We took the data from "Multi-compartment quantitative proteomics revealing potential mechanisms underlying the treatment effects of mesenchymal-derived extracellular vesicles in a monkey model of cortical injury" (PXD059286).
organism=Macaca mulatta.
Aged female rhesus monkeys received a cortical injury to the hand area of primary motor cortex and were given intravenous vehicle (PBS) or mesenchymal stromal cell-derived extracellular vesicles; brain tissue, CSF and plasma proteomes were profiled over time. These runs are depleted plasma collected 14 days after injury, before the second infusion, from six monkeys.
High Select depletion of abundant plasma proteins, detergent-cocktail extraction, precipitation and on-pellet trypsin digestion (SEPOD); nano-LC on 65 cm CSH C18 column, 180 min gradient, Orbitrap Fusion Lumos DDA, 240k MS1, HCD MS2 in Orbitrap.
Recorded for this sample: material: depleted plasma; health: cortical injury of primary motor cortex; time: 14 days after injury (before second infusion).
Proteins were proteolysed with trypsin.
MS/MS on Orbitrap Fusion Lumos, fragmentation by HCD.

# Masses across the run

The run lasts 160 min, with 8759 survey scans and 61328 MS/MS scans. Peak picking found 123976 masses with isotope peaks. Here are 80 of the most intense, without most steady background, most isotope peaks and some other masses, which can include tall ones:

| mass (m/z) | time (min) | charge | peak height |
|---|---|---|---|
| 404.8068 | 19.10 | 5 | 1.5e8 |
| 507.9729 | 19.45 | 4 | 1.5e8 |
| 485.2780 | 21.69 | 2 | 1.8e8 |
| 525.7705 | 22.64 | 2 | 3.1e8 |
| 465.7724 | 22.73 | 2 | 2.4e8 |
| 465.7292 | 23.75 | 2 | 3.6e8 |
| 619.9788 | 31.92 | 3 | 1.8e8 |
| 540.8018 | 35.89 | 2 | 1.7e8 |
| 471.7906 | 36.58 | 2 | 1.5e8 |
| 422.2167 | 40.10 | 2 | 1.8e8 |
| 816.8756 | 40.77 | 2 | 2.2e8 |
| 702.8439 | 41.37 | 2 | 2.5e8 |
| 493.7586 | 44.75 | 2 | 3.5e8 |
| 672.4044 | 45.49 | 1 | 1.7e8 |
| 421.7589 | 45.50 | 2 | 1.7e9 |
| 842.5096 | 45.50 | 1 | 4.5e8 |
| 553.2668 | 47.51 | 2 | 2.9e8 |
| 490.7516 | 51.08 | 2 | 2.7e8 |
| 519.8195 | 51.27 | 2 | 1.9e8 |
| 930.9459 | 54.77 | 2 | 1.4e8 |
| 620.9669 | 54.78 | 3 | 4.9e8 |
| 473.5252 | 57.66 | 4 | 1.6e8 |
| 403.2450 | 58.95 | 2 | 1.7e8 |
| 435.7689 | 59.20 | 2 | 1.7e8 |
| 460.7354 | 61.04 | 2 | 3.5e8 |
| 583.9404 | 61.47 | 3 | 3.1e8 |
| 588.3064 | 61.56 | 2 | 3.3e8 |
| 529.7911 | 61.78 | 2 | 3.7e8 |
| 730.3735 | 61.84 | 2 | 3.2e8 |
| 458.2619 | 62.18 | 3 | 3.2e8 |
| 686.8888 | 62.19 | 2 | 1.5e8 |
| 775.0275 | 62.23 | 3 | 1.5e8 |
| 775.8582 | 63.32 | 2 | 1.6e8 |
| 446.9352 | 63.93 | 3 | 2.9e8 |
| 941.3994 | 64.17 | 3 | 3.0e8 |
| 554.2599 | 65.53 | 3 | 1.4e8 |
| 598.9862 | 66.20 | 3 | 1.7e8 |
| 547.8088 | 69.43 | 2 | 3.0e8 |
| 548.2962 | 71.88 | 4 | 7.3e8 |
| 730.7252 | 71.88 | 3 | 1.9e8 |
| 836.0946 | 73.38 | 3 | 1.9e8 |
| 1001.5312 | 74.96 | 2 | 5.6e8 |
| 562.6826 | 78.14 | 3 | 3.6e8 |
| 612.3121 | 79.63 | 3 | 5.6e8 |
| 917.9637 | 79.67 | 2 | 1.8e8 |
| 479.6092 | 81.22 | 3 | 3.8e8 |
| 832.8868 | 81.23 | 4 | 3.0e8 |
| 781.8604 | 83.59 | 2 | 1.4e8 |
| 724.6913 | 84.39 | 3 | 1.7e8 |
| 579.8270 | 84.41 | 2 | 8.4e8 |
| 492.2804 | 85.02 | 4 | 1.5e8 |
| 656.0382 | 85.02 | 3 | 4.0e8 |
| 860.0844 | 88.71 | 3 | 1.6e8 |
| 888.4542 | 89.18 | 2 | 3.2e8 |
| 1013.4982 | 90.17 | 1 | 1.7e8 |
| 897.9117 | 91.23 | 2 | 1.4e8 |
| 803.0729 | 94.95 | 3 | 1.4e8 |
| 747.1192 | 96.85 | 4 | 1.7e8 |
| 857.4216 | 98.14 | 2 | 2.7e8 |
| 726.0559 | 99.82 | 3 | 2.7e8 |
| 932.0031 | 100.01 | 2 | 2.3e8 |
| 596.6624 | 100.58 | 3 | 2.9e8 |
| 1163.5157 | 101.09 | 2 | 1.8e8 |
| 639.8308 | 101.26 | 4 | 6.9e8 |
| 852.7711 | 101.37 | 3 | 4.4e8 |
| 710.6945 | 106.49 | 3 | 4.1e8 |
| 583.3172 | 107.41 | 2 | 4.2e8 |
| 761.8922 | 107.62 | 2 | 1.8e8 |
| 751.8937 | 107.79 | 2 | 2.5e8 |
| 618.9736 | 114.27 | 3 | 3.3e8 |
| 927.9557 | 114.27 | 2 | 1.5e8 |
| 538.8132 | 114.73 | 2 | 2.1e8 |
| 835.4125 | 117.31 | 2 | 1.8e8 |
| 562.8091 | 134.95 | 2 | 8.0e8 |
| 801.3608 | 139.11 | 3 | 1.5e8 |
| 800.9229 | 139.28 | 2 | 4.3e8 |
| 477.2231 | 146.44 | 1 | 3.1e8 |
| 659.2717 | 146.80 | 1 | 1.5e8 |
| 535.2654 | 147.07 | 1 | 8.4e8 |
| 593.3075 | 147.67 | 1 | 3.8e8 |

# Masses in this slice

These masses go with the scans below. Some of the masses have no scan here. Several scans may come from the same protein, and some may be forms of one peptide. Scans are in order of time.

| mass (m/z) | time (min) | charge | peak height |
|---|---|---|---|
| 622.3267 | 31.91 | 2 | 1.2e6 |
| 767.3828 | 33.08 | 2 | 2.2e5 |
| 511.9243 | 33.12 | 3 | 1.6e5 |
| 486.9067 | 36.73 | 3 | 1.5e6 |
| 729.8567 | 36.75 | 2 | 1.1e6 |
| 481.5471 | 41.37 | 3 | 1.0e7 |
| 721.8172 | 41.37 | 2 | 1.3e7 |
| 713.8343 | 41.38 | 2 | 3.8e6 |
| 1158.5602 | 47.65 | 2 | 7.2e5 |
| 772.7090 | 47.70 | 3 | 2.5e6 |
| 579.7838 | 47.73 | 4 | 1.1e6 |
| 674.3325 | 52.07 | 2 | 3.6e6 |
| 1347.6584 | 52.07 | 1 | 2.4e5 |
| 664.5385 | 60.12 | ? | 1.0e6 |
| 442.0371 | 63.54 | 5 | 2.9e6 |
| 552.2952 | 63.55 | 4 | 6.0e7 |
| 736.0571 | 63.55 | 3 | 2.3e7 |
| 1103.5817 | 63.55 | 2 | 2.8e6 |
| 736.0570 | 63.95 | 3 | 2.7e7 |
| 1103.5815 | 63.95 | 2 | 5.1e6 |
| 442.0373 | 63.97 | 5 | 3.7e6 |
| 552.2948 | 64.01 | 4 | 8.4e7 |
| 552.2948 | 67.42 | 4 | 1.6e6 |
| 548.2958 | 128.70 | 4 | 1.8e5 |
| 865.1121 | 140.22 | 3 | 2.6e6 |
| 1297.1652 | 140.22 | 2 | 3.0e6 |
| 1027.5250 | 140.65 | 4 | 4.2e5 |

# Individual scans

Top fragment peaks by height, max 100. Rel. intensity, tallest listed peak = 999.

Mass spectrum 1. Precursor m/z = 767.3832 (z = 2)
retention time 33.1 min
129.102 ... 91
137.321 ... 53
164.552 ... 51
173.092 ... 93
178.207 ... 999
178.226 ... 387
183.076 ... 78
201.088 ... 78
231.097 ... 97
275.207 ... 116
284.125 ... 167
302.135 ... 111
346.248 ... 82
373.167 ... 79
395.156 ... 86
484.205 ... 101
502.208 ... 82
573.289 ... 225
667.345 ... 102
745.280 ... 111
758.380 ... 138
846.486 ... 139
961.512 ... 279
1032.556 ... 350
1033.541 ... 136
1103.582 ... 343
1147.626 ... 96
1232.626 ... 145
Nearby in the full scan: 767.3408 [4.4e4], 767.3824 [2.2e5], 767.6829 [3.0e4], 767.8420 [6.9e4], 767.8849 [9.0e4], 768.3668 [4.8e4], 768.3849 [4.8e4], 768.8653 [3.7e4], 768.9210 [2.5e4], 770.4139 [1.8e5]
Fragment assignments: 275.207 y2, 346.248 y3, 846.486 y7, 961.512 y8, 1032.556 y9, 1103.582 y10, 1232.626 y11, 667.345 y12++, 201.088 b2, 302.135 b3, 502.208 b5, 129.102 y1-H2O, 183.076 b2-H2O, 284.125 b3-H2O, 484.205 b5-H2O, 173.092 a2, 758.380 precursor-H2O++, 231.097 int. TE
Assignment: EATEAAN[+0.9840]C[+57.0215]NLLAKK
Assignment confidence: 98%

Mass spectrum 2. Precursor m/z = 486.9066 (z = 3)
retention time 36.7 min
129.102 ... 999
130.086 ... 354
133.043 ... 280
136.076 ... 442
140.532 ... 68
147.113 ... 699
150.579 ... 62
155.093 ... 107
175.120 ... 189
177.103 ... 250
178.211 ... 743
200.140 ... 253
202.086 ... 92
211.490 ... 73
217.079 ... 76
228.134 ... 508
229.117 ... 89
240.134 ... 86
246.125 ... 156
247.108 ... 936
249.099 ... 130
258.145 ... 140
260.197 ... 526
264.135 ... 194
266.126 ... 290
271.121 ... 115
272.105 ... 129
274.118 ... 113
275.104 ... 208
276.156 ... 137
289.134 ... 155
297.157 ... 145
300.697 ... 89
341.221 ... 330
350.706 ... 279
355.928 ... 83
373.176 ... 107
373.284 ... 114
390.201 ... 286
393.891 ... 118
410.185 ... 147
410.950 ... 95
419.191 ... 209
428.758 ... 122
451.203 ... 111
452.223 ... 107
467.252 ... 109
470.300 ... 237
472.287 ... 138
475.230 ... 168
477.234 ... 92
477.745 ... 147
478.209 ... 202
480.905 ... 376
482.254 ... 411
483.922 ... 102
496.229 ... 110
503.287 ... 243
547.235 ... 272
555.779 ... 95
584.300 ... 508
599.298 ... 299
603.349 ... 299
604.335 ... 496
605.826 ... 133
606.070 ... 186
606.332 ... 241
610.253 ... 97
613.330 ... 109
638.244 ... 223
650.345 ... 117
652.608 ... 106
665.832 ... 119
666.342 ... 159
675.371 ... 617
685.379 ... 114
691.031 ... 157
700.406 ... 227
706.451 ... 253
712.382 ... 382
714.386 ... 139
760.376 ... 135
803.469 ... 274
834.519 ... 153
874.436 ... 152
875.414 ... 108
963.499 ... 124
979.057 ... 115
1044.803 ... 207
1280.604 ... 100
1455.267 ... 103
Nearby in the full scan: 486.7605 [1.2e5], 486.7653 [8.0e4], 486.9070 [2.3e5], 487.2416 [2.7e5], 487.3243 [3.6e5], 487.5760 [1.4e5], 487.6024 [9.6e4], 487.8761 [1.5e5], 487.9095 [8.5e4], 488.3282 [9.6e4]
Fragment assignments: 147.113 y1, 276.156 y2, 390.201 y3, 503.287 y4, 604.335 y5, 675.371 y6, 803.469 y7, 963.499 y8, 482.254 y8++, 584.300 y10++, 665.832 y11++, 496.229 b4, 129.102 y1-H2O, 130.086 y1-NH3, 258.145 y2-H2O, 373.176 y3-NH3, 274.118 b2-H2O, 275.104 b2-NH3, 478.209 b4-H2O, 638.244 b5-H2O, 419.191 b7-H2O++, 264.135 a2, 480.905 precursor-H2O+++, 133.043 imm. C(cam), 136.076 imm. Y
Assignment: QYGFC[+57.0215]KATLNEK
Assignment confidence: 99%

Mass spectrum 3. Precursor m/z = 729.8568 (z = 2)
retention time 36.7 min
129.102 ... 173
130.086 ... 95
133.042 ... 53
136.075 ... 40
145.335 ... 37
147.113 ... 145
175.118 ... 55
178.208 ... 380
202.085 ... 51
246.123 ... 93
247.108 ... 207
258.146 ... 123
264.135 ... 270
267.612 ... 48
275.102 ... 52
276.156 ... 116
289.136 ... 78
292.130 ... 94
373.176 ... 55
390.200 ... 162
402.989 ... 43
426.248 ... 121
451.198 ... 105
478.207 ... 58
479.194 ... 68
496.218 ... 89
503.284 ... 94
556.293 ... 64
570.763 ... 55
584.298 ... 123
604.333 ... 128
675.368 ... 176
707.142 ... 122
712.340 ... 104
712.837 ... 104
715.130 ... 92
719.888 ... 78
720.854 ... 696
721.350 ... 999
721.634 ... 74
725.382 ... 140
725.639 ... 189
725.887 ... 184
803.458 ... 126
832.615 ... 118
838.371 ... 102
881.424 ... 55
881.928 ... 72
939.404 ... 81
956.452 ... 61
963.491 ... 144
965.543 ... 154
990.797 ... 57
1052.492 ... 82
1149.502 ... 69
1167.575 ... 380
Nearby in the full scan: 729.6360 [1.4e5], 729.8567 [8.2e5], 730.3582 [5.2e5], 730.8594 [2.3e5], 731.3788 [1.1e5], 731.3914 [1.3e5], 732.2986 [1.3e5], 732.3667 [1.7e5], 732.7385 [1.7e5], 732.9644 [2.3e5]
The same neutral mass as scan 2, in a different charge state and at about the same time. Recurring here: scan 2's y2, y3, y4, y5, y6, y7, y8 and y10++.
Fragment assignments: 147.113 y1, 276.156 y2, 390.200 y3, 503.284 y4, 604.333 y5, 675.368 y6, 803.458 y7, 963.491 y8, 1167.575 y10, 584.298 y10++, 292.130 b2, 496.218 b4, 129.102 y1-H2O, 130.086 y1-NH3, 258.146 y2-H2O, 373.176 y3-NH3, 275.102 b2-NH3, 478.207 b4-H2O, 479.194 b4-NH3, 838.371 b7-NH3, 939.404 b8-NH3, 1052.492 b9-NH3, 264.135 a2, 720.854 precursor-H2O++, 721.350 precursor-NH3++, 289.136 int. C[+57.0215]K, 133.042 imm. C(cam), 136.075 imm. Y
Assignment: QYGFC[+57.0215]KATLNEK
Assignment confidence: 99%

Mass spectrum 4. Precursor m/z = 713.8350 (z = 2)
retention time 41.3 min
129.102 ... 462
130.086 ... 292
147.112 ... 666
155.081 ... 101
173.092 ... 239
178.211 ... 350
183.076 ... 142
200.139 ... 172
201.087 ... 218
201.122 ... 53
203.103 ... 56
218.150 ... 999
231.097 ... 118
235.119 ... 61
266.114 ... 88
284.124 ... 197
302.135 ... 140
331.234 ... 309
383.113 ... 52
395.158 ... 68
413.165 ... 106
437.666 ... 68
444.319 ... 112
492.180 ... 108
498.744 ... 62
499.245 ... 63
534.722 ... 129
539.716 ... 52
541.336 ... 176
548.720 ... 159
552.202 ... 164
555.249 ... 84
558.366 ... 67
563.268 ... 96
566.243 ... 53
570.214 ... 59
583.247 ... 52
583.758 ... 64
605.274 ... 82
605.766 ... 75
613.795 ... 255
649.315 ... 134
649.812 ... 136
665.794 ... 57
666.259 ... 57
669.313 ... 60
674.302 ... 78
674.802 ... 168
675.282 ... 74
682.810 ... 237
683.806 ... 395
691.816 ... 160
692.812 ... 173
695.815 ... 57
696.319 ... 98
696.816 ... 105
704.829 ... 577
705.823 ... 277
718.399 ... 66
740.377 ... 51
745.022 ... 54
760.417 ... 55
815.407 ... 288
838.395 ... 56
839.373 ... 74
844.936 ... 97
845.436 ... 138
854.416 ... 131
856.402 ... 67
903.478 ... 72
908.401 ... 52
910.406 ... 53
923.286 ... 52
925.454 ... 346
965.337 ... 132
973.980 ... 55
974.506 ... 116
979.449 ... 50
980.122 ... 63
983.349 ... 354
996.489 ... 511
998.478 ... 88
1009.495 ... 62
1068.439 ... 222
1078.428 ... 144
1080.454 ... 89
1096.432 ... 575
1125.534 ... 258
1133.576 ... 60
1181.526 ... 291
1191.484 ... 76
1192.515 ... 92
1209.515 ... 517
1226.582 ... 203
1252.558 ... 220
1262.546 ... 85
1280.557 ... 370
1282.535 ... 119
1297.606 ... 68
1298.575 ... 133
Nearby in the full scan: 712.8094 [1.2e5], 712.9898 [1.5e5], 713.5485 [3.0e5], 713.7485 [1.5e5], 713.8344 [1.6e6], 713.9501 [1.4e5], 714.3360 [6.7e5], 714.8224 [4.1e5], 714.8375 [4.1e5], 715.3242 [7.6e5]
Fragment assignments: no ion series assigned
Assignment: unknown

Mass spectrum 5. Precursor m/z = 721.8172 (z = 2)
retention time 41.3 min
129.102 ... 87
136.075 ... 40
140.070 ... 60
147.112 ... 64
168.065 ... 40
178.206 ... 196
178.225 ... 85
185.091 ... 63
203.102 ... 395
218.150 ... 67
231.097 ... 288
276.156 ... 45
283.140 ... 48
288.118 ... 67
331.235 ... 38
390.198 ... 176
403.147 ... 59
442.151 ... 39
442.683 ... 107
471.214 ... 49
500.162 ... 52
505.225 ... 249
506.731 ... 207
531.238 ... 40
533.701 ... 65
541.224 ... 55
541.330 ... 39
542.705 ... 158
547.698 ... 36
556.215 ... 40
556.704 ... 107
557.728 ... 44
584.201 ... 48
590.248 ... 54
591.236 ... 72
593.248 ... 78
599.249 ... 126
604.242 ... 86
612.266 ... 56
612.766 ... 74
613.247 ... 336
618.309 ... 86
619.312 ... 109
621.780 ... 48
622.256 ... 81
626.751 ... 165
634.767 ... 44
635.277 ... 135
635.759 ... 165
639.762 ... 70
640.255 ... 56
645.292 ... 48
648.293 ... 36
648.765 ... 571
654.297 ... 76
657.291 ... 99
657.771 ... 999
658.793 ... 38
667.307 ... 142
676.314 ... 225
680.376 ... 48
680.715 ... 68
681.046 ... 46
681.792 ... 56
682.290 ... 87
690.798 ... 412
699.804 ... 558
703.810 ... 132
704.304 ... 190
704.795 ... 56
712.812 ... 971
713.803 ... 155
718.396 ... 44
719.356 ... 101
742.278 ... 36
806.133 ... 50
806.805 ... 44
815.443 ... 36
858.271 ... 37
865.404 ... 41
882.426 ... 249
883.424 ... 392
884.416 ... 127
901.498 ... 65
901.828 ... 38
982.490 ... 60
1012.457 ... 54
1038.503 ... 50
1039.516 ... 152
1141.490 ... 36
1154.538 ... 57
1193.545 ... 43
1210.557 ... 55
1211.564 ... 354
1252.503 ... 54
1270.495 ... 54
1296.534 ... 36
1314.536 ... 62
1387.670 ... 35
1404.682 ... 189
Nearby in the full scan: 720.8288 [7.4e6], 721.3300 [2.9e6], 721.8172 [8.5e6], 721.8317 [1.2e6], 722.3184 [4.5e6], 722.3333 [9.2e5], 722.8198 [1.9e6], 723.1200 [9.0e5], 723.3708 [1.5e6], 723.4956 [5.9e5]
Fragment assignments: no ion series assigned
Assignment: no confident match

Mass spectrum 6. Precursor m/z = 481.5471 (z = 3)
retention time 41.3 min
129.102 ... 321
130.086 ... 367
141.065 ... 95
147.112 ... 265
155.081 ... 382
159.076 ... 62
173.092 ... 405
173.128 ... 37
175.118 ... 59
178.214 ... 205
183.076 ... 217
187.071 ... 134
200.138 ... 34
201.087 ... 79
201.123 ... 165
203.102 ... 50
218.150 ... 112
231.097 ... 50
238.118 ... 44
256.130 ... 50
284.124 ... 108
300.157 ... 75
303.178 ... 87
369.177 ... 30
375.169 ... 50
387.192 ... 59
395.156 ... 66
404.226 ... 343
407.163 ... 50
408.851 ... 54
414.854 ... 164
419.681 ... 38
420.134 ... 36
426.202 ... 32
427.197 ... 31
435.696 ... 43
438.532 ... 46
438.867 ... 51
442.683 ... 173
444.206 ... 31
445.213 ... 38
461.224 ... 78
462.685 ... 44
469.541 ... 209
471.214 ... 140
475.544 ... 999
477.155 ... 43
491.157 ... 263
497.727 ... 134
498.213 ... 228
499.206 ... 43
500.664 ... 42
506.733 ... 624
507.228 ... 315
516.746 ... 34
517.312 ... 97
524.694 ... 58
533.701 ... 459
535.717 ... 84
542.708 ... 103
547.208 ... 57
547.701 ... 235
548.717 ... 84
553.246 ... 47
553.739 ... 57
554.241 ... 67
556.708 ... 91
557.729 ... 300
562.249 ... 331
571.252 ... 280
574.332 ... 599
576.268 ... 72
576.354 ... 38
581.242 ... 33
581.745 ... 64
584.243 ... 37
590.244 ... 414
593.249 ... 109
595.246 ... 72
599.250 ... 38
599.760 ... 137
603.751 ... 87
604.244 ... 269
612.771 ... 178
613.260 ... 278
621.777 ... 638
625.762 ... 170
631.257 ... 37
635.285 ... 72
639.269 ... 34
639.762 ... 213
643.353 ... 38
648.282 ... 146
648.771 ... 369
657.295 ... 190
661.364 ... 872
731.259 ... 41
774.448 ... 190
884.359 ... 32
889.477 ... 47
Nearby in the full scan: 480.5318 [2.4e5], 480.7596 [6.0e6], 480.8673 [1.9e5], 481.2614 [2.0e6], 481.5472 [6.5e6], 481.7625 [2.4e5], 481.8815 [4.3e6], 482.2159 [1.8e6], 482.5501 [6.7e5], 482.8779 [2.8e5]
Fragment assignments: no ion series assigned
Assignment: no peptide assigned

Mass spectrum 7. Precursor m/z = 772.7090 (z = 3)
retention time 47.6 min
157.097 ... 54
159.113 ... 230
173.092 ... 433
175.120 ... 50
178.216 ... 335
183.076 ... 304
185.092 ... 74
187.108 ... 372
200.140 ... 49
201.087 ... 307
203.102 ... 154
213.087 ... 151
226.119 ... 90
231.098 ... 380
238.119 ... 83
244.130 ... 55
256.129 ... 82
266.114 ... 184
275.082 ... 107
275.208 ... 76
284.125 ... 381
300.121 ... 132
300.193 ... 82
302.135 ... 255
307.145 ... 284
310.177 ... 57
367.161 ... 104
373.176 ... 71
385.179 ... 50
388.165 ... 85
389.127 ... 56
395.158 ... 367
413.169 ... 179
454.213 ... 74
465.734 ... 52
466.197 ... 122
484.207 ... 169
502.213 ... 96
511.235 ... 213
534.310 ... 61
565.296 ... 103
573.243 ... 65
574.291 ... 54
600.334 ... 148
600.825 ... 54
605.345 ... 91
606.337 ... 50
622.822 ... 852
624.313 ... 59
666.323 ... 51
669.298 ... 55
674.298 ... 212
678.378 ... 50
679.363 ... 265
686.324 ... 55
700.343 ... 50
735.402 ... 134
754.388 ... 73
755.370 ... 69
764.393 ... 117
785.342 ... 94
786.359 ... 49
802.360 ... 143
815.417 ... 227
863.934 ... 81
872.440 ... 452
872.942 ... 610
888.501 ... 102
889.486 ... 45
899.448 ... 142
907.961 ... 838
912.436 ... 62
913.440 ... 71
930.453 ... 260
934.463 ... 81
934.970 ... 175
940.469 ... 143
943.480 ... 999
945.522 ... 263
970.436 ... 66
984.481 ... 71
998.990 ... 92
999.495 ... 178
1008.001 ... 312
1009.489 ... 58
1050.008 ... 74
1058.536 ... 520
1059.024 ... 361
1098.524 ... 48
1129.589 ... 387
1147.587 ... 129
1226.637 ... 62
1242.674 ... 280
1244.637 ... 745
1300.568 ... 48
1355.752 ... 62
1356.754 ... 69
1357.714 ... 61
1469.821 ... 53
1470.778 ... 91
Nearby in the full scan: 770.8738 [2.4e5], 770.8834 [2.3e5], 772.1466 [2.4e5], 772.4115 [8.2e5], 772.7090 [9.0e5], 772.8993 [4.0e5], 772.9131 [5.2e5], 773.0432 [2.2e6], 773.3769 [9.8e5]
Compared with scan 1, this peptide measures about 782.35 Da heavier. The peaks in common include scan 1's b2, b3 and b5.
Fragment assignments: 307.145 y2, 454.213 y3, 511.235 y4, 674.298 y5, 802.360 y6, 930.453 y7, 465.734 y7++, 1058.536 y8, 1129.589 y9, 565.296 y9++, 1242.674 y10, 1355.752 y11, 678.378 y11++, 735.402 y12++, 815.417 y13++, 872.440 y14++, 907.961 y15++, 943.480 y16++, 1008.001 y17++, 201.087 b2, 302.135 b3, 502.213 b5, 785.342 y6-NH3, 863.934 y14-NH3++, 899.448 y15-NH3++, 934.970 y16-NH3++, 998.990 y17-H2O++, 999.495 y17-NH3++, 1050.008 y18-NH3++, 183.076 b2-H2O, 284.125 b3-H2O, 413.169 b4-H2O, 484.207 b5-H2O, 173.092 a2, 200.140 int. AK, 203.102 int. TE-CO, 213.087 int. TE-H2O, 231.098 int. TE, 275.082 int. NC[+57.0215], 388.165 int. C[+57.0215]NL, 389.127 int. NC[+57.0215]N, 872.942 y14++ M+1, 1356.754 y11 M+1
Assignment: EATEAANC[+57.0215]NLLAKKQYGFC[+57.0215]K
Assignment confidence: 99%

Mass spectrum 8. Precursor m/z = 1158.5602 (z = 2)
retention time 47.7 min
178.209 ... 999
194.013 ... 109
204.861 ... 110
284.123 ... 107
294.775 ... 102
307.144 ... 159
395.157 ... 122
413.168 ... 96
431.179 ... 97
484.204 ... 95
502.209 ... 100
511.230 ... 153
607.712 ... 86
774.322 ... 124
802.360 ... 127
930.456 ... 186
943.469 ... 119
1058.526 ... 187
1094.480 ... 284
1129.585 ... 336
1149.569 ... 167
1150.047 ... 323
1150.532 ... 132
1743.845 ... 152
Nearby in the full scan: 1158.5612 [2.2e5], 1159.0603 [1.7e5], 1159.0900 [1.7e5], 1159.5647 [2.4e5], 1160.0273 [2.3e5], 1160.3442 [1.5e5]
Same neutral mass as scan 7, at another charge and at about the same time. Recurring here: that scan's b5, y2, y4, y6, y7, y8, y9 and y16++.
Fragment assignments: 307.144 y2, 511.230 y4, 802.360 y6, 930.456 y7, 1058.526 y8, 1129.585 y9, 1743.845 y14, 943.469 y16++, 431.179 b4, 502.209 b5, 284.123 b3-H2O, 413.168 b4-H2O, 484.204 b5-H2O, 1149.569 precursor-H2O++, 1150.047 precursor-NH3++
Assignment: EATEAANC[+57.0215]NLLAKKQYGFC[+57.0215]K
Assignment confidence: 90%

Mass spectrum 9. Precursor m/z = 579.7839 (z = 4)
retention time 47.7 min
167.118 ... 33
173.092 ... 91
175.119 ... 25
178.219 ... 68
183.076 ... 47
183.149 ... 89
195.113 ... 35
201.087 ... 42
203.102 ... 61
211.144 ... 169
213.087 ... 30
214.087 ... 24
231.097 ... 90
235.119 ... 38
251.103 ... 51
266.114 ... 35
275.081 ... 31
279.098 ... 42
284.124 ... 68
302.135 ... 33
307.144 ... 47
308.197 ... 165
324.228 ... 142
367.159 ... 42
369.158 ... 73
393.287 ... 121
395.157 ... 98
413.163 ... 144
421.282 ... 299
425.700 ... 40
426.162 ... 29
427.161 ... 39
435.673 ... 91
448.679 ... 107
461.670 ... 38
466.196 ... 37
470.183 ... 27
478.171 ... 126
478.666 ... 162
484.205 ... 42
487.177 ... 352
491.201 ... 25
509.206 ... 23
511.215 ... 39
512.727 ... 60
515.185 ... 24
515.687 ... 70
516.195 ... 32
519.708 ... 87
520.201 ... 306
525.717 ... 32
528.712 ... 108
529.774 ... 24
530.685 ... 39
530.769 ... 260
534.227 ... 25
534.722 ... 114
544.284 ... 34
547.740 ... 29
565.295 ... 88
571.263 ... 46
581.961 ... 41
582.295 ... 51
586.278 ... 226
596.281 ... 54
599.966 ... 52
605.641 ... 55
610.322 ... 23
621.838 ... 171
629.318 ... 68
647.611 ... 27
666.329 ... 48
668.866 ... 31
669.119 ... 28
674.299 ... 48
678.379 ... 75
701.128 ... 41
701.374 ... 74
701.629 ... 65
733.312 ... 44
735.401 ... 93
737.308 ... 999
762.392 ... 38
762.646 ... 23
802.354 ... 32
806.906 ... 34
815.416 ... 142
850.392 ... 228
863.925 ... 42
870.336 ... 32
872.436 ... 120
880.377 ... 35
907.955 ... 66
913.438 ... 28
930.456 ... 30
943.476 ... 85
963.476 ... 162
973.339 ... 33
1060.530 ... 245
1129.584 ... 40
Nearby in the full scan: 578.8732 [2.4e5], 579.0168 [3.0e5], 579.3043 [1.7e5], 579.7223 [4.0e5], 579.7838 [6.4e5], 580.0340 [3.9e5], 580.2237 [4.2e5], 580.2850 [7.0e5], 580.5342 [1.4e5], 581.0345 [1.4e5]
The same neutral mass as scan 8, in a different charge state and at about the same time. Shared peaks include scan 8's y2, y6, y7, y9 and y16++.
Fragment assignments: 307.144 y2, 674.299 y5, 802.354 y6, 930.456 y7, 529.774 y8++, 1129.584 y9, 565.295 y9++, 621.838 y10++, 678.379 y11++, 735.401 y12++, 815.416 y13++, 872.436 y14++, 581.961 y14+++, 907.955 y15++, 605.641 y15+++, 943.476 y16++, 629.318 y16+++, 201.087 b2, 302.135 b3, 806.906 y13-NH3++, 863.925 y14-NH3++, 183.076 b2-H2O, 284.124 b3-H2O, 413.163 b4-H2O, 484.205 b5-H2O, 173.092 a2, 582.295 y14+++ M+1
Assignment: EATEAANC[+57.0215]NLLAKKQYGFC[+57.0215]K
Assignment confidence: 99%

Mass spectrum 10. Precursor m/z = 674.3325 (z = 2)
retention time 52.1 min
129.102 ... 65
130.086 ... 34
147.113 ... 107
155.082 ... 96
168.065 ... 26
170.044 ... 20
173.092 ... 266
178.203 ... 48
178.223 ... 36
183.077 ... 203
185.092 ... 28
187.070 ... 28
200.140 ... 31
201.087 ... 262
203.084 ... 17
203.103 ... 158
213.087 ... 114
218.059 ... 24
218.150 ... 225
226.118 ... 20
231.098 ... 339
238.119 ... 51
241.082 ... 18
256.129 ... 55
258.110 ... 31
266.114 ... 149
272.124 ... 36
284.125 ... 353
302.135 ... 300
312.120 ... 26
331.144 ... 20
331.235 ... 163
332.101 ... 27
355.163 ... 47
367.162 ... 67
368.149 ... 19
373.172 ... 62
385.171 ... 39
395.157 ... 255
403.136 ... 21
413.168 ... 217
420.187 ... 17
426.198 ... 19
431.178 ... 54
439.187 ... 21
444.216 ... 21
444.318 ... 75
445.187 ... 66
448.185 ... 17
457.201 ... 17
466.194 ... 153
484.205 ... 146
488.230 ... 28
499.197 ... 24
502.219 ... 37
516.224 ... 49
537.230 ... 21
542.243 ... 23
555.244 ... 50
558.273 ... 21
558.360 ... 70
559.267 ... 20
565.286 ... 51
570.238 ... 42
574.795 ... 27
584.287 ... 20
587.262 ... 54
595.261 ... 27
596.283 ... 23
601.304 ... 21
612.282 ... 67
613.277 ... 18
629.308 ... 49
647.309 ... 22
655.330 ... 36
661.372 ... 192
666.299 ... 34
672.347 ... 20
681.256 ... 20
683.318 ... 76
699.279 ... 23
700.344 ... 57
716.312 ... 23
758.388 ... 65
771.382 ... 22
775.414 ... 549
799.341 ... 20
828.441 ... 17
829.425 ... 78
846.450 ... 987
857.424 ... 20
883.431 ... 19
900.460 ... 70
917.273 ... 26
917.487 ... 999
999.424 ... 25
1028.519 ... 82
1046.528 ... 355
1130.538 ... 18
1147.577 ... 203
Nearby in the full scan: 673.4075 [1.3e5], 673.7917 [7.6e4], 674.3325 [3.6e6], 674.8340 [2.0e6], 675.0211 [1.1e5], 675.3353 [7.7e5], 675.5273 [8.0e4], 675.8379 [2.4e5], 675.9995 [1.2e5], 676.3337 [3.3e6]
Compared with scan 7, the neutral mass is about 968.45 Da lighter. Recurring here: scan 7's b2, b3 and b5.
Fragment assignments: 147.113 y1, 218.150 y2, 331.235 y3, 444.318 y4, 558.360 y5, 661.372 y6, 775.414 y7, 846.450 y8, 917.487 y9, 1046.528 y10, 1147.577 y11, 201.087 b2, 302.135 b3, 431.178 b4, 502.219 b5, 129.102 y1-H2O, 130.086 y1-NH3, 200.140 y2-H2O, 758.388 y7-NH3, 829.425 y8-NH3, 900.460 y9-NH3, 1028.519 y10-H2O, 565.286 y11-H2O++, 183.077 b2-H2O, 284.125 b3-H2O, 413.168 b4-H2O, 484.205 b5-H2O, 555.244 b6-H2O, 999.424 b10-H2O, 173.092 a2, 203.103 int. TE-CO, 213.087 int. TE-H2O, 218.059 int. NC, 231.098 int. TE, 272.124 int. EAA, 331.144 int. CNL, 332.101 int. NCN, 373.172 int. ATEA, 445.187 int. NCNL
Assignment: EATEAANCNLLAK
Assignment confidence: 99%

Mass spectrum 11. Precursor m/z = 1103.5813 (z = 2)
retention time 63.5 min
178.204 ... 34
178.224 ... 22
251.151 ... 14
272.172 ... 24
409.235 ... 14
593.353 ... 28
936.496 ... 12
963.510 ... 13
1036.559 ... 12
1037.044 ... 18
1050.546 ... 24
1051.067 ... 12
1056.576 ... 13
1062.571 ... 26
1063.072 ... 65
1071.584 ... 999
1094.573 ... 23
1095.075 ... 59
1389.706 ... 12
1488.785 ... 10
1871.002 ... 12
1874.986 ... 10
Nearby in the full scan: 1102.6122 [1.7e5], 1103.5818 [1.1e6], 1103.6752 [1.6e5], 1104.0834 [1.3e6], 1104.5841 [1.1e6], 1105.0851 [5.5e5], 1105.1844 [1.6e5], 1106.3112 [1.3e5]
Fragment assignments: 272.172 y2, 409.235 y3, 593.353 y5, 963.510 y9, 1050.546 y10, 251.151 b2, 1389.706 y13-NH3, 1488.785 y14-NH3, 1871.002 b18-CH4SO, 1071.584 precursor-CH4SO++, 1094.573 precursor-H2O++, 1095.075 precursor-NH3++
Assignment: HLFM[+15.9949]GVVSLRSPSGEALHPR
Assignment confidence: 90%

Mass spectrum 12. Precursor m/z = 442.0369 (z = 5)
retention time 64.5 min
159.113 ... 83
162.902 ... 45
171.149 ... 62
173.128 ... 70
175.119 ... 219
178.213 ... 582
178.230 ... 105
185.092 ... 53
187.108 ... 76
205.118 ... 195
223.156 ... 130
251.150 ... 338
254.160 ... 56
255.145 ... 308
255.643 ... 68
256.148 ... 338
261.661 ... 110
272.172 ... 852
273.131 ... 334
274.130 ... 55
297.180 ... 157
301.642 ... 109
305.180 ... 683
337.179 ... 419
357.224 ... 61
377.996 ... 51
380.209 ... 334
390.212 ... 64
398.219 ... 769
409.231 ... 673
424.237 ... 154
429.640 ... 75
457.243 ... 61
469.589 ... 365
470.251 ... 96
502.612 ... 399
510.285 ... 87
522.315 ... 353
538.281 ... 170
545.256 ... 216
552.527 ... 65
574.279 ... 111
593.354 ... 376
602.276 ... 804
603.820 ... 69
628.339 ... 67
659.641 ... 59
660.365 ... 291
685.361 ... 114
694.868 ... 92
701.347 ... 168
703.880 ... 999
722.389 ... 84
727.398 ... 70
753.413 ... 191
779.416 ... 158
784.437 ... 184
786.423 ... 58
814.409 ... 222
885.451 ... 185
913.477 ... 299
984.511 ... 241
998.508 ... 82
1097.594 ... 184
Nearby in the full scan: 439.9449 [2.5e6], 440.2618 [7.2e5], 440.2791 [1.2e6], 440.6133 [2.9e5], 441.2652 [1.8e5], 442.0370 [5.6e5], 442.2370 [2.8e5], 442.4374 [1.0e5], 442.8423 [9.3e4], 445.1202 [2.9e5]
Same neutral mass as scan 11, at another charge. Recurring here: scan 11's b2, y2, y3 and y5.
Fragment assignments: 175.119 y1, 272.172 y2, 409.231 y3, 205.118 y3++, 522.315 y4, 261.661 y4++, 593.354 y5, 297.180 y5++, 722.389 y6, 779.416 y7, 390.212 y7++, 603.820 y11++, 660.365 y12++, 703.880 y13++, 469.589 y13+++, 753.413 y14++, 502.612 y14+++, 251.150 b2, 398.219 b3, 545.256 b4, 273.131 b4++, 602.276 b5, 301.642 b5++, 701.347 b6, 254.160 y2-H2O, 255.145 y2-NH3, 694.868 y13-H2O++, 380.209 b3-H2O, 538.281 b5-CH4SO, 223.156 a2, 574.279 a5, 159.113 int. VS-CO, 185.092 int. SP, 187.108 int. VS, 357.224 int. SLR
Assignment: HLFM[+15.9949]GVVSLRSPSGEALHPR
Assignment confidence: 99%

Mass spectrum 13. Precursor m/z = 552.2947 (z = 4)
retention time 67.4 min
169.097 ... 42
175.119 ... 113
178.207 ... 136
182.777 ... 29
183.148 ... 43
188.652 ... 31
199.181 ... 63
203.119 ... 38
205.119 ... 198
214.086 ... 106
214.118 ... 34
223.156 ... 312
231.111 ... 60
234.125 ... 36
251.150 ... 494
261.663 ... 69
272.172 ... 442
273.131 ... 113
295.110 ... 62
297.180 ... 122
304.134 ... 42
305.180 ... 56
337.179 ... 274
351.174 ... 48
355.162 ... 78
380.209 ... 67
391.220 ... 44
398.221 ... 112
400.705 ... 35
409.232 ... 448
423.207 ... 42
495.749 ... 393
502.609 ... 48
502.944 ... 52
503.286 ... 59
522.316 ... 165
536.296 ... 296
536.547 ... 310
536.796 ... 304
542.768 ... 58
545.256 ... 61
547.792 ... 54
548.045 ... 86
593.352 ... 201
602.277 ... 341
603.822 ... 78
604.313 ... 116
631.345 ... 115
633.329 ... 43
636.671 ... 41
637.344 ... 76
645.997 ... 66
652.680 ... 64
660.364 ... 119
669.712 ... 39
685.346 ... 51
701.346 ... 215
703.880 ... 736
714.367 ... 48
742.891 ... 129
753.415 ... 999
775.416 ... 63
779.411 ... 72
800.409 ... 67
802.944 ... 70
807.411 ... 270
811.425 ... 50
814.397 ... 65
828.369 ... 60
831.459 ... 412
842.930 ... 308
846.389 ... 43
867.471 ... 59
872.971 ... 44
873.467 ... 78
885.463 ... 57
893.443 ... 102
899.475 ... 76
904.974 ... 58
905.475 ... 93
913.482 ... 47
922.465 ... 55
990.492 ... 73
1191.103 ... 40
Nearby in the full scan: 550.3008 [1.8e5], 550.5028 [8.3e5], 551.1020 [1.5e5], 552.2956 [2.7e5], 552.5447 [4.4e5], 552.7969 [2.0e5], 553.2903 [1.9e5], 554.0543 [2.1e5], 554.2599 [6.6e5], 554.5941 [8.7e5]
Same neutral mass as scan 12, in a different charge state, but 3 min later. Shared peaks include scan 12's y5, y5++, y7, y11++, y12++, y13++, y14++ and y14+++.
Fragment assignments: 175.119 y1, 272.172 y2, 409.232 y3, 205.119 y3++, 522.316 y4, 261.663 y4++, 593.352 y5, 297.180 y5++, 779.411 y7, 603.822 y11++, 660.364 y12++, 703.880 y13++, 753.415 y14++, 502.609 y14+++, 802.944 y15++, 831.459 y16++, 904.974 y17++, 652.680 y18+++, 251.150 b2, 398.221 b3, 545.256 b4, 273.131 b4++, 602.277 b5, 701.346 b6, 351.174 b6++, 800.409 b7, 400.705 b7++, 742.891 b14++, 807.411 b15++, 842.930 b16++, 899.475 b17++, 391.220 y3-H2O, 380.209 b3-H2O, 637.344 b6-CH4SO, 223.156 a2, 536.296 precursor-CH4SO++++, 547.792 precursor-H2O++++, 548.045 precursor-NH3++++, 295.110 int. FM[+15.9949], 304.134 int. M[+15.9949]GV, 502.944 y14+++ M+1, 536.547 precursor-CH4SO++++ M+1, 536.796 precursor-CH4SO++++ M+2, 905.475 y17++ M+1
Assignment: HLFM[+15.9949]GVVSLRSPSGEALHPR
Assignment confidence: 99%

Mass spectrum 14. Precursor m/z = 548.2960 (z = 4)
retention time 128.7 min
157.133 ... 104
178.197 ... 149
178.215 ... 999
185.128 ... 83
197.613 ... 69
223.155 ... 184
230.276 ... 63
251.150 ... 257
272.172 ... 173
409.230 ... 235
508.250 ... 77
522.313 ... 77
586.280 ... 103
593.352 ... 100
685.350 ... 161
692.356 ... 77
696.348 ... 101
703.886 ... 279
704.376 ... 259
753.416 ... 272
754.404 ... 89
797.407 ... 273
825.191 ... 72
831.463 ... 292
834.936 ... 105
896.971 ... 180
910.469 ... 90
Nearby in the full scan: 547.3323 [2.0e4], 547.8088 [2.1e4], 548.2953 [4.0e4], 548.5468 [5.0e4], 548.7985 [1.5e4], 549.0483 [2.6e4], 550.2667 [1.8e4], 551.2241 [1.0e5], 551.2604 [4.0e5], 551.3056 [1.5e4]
Relative to scan 11, the neutral mass is about 15.99 Da lighter. Shared peaks include scan 11's b2, y2, y3 and y5.
Fragment assignments: 272.172 y2, 409.230 y3, 522.313 y4, 593.352 y5, 703.886 y13++, 753.416 y14++, 831.463 y16++, 896.971 y17++, 251.150 b2, 586.280 b5, 685.350 b6, 834.936 b16++, 704.376 y6-H2O, 223.155 a2, 157.133 int. AL-CO, 185.128 int. AL
Assignment: HLFMGVVSLRSPSGEALHPR
Assignment confidence: 99%

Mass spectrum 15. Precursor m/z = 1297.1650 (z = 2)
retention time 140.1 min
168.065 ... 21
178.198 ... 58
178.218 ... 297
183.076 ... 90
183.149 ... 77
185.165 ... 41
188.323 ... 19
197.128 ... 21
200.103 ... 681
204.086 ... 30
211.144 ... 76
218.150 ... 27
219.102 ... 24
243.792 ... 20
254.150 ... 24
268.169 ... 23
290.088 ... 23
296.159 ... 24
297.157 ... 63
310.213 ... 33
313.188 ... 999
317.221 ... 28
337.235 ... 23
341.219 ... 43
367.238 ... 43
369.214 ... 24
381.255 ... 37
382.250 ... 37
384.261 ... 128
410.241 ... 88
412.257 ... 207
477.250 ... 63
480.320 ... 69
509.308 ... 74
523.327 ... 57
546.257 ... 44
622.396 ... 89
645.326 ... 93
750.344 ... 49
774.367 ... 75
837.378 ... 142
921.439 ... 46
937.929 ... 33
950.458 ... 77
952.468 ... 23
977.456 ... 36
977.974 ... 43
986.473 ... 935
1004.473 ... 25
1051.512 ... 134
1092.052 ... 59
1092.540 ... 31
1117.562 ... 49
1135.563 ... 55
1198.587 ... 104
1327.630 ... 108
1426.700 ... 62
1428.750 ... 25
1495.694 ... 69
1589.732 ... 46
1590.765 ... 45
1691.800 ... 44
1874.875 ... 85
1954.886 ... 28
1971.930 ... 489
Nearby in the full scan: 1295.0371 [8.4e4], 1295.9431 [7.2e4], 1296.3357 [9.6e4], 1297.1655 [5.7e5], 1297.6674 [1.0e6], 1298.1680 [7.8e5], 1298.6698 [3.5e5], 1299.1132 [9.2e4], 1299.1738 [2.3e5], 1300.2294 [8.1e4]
Fragment assignments: 218.150 y2, 317.221 y3, 477.250 y4, 750.344 y7, 837.378 y8, 950.458 y9, 1051.512 y10, 1198.587 y11, 1327.630 y12, 1426.700 y13, 1589.732 y14, 1874.875 y17, 937.929 y17++, 1971.930 y18, 986.473 y18++, 200.103 b2, 313.188 b3, 412.257 b4, 509.308 b5, 622.396 b6, 1954.886 y18-NH3, 977.456 y18-H2O++, 977.974 y18-NH3++, 183.076 b2-NH3, 296.159 b3-NH3, 384.261 a4, 183.149 int. PL-CO, 197.128 int. VP, 211.144 int. PL, 310.213 int. LVP, 341.219 int. QLV, 546.257 int. PPSTY, 645.326 int. PPSTYV
Assignment: AQLVPLPPSTYVEFTISGTDC[+57.0215]VAK
Assignment confidence: 99%

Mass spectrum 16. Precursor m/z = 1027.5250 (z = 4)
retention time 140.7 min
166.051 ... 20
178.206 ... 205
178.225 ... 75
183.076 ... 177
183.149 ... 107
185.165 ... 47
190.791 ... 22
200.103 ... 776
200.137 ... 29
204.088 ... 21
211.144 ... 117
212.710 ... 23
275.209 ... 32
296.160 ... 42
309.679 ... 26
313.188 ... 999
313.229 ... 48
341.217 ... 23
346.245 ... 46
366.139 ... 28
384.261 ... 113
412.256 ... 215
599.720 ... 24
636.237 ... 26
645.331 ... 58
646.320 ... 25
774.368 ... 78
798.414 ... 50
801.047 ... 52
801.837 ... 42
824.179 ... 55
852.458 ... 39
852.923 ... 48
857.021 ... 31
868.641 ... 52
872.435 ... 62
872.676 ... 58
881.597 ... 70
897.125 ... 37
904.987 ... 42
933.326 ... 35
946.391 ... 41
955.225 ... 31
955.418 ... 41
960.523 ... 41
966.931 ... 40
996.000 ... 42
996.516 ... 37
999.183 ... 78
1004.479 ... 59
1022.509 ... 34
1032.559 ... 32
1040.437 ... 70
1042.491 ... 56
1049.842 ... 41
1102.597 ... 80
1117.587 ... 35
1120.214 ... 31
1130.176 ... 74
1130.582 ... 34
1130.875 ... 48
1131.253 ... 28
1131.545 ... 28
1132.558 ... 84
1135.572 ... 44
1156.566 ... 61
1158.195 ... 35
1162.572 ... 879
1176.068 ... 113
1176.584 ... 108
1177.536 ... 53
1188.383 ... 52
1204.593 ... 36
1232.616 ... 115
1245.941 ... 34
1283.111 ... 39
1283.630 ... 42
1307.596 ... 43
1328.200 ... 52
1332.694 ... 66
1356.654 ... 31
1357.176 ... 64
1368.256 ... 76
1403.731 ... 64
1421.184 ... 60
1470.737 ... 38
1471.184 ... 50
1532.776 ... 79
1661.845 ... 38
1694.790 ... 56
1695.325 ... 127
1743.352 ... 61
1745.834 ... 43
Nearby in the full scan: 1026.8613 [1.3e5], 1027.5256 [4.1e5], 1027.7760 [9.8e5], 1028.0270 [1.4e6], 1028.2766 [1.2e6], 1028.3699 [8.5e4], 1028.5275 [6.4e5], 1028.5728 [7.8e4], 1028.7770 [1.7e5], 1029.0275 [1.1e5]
Relative to scan 15, this peptide measures about 1513.76 Da heavier. Shared peaks include scan 15's b2, b3 and b4. Moved by the same mass, divided by the ion's charge: scan 15's y18++ to 1743.352 (y32++ here).
Fragment assignments: 275.209 y2, 346.245 y3, 960.523 y8, 1102.597 y10, 1332.694 y12, 1403.731 y13, 1532.776 y14, 996.000 y18++, 1132.558 y21++, 1176.068 y22++, 1232.616 y23++, 1356.654 y25++, 1421.184 y26++, 1470.737 y27++, 1743.352 y32++, 1162.572 y32+++, 200.103 b2, 313.188 b3, 412.256 b4, 183.076 b2-NH3, 296.160 b3-NH3, 384.261 a4, 183.149 int. PL-CO, 211.144 int. PL, 341.217 int. QLV
Assignment: AQLVPLPPSTYVEFTISGTDC[+57.0215]VAKEATEAANC[+57.0215]NLLAKK
Assignment confidence: 99%

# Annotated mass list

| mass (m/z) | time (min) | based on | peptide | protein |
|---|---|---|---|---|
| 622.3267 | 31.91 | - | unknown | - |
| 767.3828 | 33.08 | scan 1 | EATEAAN[+0.9840]C[+57.0215]NLLAKK | AHSG |
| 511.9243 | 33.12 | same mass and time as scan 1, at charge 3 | EATEAAN[+0.9840]C[+57.0215]NLLAKK | AHSG |
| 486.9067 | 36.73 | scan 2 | QYGFC[+57.0215]KATLNEK | AHSG |
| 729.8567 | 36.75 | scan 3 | QYGFC[+57.0215]KATLNEK | AHSG |
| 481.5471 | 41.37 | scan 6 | unknown | - |
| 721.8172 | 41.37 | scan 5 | unknown | - |
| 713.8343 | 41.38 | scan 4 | unknown | - |
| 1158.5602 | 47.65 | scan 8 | EATEAANC[+57.0215]NLLAKKQYGFC[+57.0215]K | AHSG |
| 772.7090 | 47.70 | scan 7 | EATEAANC[+57.0215]NLLAKKQYGFC[+57.0215]K | AHSG |
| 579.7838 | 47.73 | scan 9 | EATEAANC[+57.0215]NLLAKKQYGFC[+57.0215]K | AHSG |
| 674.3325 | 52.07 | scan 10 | EATEAANCNLLAK | AHSG |
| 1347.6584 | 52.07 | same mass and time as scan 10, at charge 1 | EATEAANCNLLAK | AHSG |
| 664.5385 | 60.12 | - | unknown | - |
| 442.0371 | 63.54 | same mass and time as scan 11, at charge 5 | HLFM[+15.9949]GVVSLRSPSGEALHPR | AHSG |
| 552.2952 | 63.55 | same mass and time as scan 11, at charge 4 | HLFM[+15.9949]GVVSLRSPSGEALHPR | AHSG |
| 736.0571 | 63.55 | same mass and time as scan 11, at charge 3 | HLFM[+15.9949]GVVSLRSPSGEALHPR | AHSG |
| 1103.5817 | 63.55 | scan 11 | HLFM[+15.9949]GVVSLRSPSGEALHPR | AHSG |
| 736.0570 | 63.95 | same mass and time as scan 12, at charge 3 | HLFM[+15.9949]GVVSLRSPSGEALHPR | AHSG |
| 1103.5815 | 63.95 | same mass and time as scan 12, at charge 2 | HLFM[+15.9949]GVVSLRSPSGEALHPR | AHSG |
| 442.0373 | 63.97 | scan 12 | HLFM[+15.9949]GVVSLRSPSGEALHPR | AHSG |
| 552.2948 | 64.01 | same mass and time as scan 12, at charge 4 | HLFM[+15.9949]GVVSLRSPSGEALHPR | AHSG |
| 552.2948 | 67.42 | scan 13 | HLFM[+15.9949]GVVSLRSPSGEALHPR | AHSG |
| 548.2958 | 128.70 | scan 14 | HLFMGVVSLRSPSGEALHPR | AHSG |
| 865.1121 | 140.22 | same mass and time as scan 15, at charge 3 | AQLVPLPPSTYVEFTISGTDC[+57.0215]VAK | AHSG |
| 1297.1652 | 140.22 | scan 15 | AQLVPLPPSTYVEFTISGTDC[+57.0215]VAK | AHSG |
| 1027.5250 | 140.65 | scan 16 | AQLVPLPPSTYVEFTISGTDC[+57.0215]VAKEATEAANC[+57.0215]NLLAKK | AHSG |

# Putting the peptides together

- Scans 1, 2, 3, 7, 8, 9, 10, 11, 12, 13, 14, 15 and 16: 7 peptides of Alpha-2-HS-glycoprotein (AHSG, F6WRS6). These scans cover residues 177-226 and 307-326 of its 356 residues.